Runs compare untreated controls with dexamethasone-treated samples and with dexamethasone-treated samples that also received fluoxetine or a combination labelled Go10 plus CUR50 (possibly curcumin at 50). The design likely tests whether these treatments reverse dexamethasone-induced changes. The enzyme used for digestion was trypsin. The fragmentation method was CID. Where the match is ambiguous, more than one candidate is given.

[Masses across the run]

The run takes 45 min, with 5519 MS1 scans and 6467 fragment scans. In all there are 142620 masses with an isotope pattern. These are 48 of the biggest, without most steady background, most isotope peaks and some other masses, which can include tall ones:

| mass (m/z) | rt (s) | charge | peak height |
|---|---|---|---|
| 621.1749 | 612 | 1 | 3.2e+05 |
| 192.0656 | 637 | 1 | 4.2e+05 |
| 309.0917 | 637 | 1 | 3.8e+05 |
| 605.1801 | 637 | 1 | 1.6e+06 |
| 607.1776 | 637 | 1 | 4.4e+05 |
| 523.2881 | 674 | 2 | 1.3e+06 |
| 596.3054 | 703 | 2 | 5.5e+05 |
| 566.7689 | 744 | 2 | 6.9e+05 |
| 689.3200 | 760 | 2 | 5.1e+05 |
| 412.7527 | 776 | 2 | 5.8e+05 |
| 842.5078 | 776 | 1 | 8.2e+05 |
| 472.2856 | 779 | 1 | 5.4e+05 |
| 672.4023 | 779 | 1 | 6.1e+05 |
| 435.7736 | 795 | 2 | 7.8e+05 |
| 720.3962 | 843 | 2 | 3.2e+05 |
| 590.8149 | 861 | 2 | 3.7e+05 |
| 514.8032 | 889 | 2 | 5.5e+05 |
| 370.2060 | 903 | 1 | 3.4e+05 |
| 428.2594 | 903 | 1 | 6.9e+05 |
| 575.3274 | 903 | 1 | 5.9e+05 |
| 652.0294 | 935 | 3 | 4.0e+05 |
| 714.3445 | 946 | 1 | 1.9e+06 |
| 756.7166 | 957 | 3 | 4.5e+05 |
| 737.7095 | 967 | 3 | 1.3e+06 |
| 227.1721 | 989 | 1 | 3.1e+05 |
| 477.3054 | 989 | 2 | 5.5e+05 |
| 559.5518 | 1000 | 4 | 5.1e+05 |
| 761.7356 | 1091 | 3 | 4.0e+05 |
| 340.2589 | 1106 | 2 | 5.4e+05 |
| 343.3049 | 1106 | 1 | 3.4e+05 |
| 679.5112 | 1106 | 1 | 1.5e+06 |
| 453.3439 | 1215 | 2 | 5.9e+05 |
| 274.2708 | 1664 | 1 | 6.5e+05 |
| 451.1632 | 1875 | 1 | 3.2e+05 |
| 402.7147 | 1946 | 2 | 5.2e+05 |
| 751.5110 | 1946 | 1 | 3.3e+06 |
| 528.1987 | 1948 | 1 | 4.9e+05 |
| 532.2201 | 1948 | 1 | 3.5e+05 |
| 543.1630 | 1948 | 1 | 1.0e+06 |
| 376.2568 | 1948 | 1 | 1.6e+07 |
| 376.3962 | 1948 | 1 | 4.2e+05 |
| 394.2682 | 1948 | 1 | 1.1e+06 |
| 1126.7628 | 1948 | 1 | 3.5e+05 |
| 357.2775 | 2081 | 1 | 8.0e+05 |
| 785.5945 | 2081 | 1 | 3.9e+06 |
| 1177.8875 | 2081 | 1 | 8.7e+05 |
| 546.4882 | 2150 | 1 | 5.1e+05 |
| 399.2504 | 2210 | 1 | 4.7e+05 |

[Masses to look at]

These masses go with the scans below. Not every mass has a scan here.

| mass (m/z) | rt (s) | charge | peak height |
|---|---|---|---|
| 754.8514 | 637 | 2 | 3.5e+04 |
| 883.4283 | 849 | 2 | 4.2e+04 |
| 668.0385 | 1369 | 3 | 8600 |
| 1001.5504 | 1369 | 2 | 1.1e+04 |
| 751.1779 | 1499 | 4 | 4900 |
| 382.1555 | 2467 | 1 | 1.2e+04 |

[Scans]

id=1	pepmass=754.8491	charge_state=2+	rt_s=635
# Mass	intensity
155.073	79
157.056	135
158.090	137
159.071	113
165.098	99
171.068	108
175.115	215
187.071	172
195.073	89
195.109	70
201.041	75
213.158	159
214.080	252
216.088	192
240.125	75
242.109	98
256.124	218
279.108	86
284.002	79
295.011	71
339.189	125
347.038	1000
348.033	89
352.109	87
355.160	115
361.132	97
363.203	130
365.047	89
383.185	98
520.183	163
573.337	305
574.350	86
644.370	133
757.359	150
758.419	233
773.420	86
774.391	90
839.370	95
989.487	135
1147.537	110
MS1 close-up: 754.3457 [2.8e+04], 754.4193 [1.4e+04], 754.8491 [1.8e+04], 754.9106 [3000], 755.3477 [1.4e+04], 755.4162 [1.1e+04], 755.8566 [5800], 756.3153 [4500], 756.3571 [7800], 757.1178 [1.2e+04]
Best match: SSGEGTSEEAPLSTR isolated at M+1
Certainty: 0.99
Not ruled out: none
Peak labels:
157.056 → b2-18
158.090 → y1-17
175.115 → y1
214.080 → b3-18
361.132 → b4
363.203 → y3
573.337 → y5
574.350 → y5+i
644.370 → y6
773.420 → y7
989.487 → y9
1147.537 → y11

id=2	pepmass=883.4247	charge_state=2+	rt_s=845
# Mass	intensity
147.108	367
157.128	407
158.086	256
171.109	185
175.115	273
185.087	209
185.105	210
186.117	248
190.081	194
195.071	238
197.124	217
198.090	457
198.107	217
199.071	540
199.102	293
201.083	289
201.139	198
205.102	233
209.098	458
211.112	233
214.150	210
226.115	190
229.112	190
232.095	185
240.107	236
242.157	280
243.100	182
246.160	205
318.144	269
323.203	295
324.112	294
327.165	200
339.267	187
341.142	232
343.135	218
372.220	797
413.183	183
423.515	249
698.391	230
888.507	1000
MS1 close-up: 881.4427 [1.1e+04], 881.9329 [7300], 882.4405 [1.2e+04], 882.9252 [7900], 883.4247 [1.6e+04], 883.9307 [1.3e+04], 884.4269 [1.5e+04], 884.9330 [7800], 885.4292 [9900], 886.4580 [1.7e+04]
Best match: NPEPWETVDPTQPQK
Certainty: 0.80
Not ruled out: none of these (0.20)
Peak labels:
147.108 → y1
195.071 → b2-17
324.112 → b3-17
341.142 → b3
372.220 → y3
698.391 → y6

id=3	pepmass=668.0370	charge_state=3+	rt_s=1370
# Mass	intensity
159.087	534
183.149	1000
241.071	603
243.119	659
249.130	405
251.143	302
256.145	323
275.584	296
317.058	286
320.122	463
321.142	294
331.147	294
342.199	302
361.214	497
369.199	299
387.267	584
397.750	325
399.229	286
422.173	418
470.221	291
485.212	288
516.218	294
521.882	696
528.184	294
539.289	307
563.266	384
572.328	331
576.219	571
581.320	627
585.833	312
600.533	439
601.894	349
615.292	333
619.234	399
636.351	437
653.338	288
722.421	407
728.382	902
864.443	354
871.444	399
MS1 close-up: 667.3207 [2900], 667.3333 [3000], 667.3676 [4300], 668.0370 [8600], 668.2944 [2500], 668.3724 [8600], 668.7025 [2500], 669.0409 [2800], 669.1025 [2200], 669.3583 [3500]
Best match: ESEGIVLIPLSEVFQVSR
Certainty: 0.90
Not ruled out: none
Peak labels:
361.214 → y3
516.218 → b5
572.328 → y10-18^2
581.320 → y10^2
615.292 → b6
636.351 → y5
728.382 → b7
864.443 → y7

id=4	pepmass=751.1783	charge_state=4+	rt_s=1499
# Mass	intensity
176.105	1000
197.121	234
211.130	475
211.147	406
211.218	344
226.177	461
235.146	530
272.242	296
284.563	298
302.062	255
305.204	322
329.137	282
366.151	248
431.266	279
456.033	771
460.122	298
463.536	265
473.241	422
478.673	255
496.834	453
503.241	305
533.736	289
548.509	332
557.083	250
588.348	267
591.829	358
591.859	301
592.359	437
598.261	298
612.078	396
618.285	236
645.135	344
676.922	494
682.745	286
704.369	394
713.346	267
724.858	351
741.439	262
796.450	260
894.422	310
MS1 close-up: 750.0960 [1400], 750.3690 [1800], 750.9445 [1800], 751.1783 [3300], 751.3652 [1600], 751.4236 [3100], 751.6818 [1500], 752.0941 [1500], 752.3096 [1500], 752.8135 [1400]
Best match: YVNLEGFAQPVAVFLGIPFAKPPLGSLR isolated at M+1
Certainty: 0.55
Not ruled out: TLPLRSTPLPSPAPSLFRPSLASLRGGGR (0.05); none of these (0.40)
Peak labels (first sequence):
235.146 → a2
473.241 → b4-17
591.859 → y11^2
592.359 → y11^2+i
676.922 → y13^2
894.422 → b8

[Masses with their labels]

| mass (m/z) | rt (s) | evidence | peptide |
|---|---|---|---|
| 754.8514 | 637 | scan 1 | SSGEGTSEEAPLSTR isolated at M+1 |
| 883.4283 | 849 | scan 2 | NPEPWETVDPTQPQK (uncertain) |
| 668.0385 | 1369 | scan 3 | ESEGIVLIPLSEVFQVSR |
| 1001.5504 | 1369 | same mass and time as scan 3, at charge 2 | ESEGIVLIPLSEVFQVSR |
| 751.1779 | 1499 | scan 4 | YVNLEGFAQPVAVFLGIPFAKPPLGSLR isolated at M+1 (uncertain) |
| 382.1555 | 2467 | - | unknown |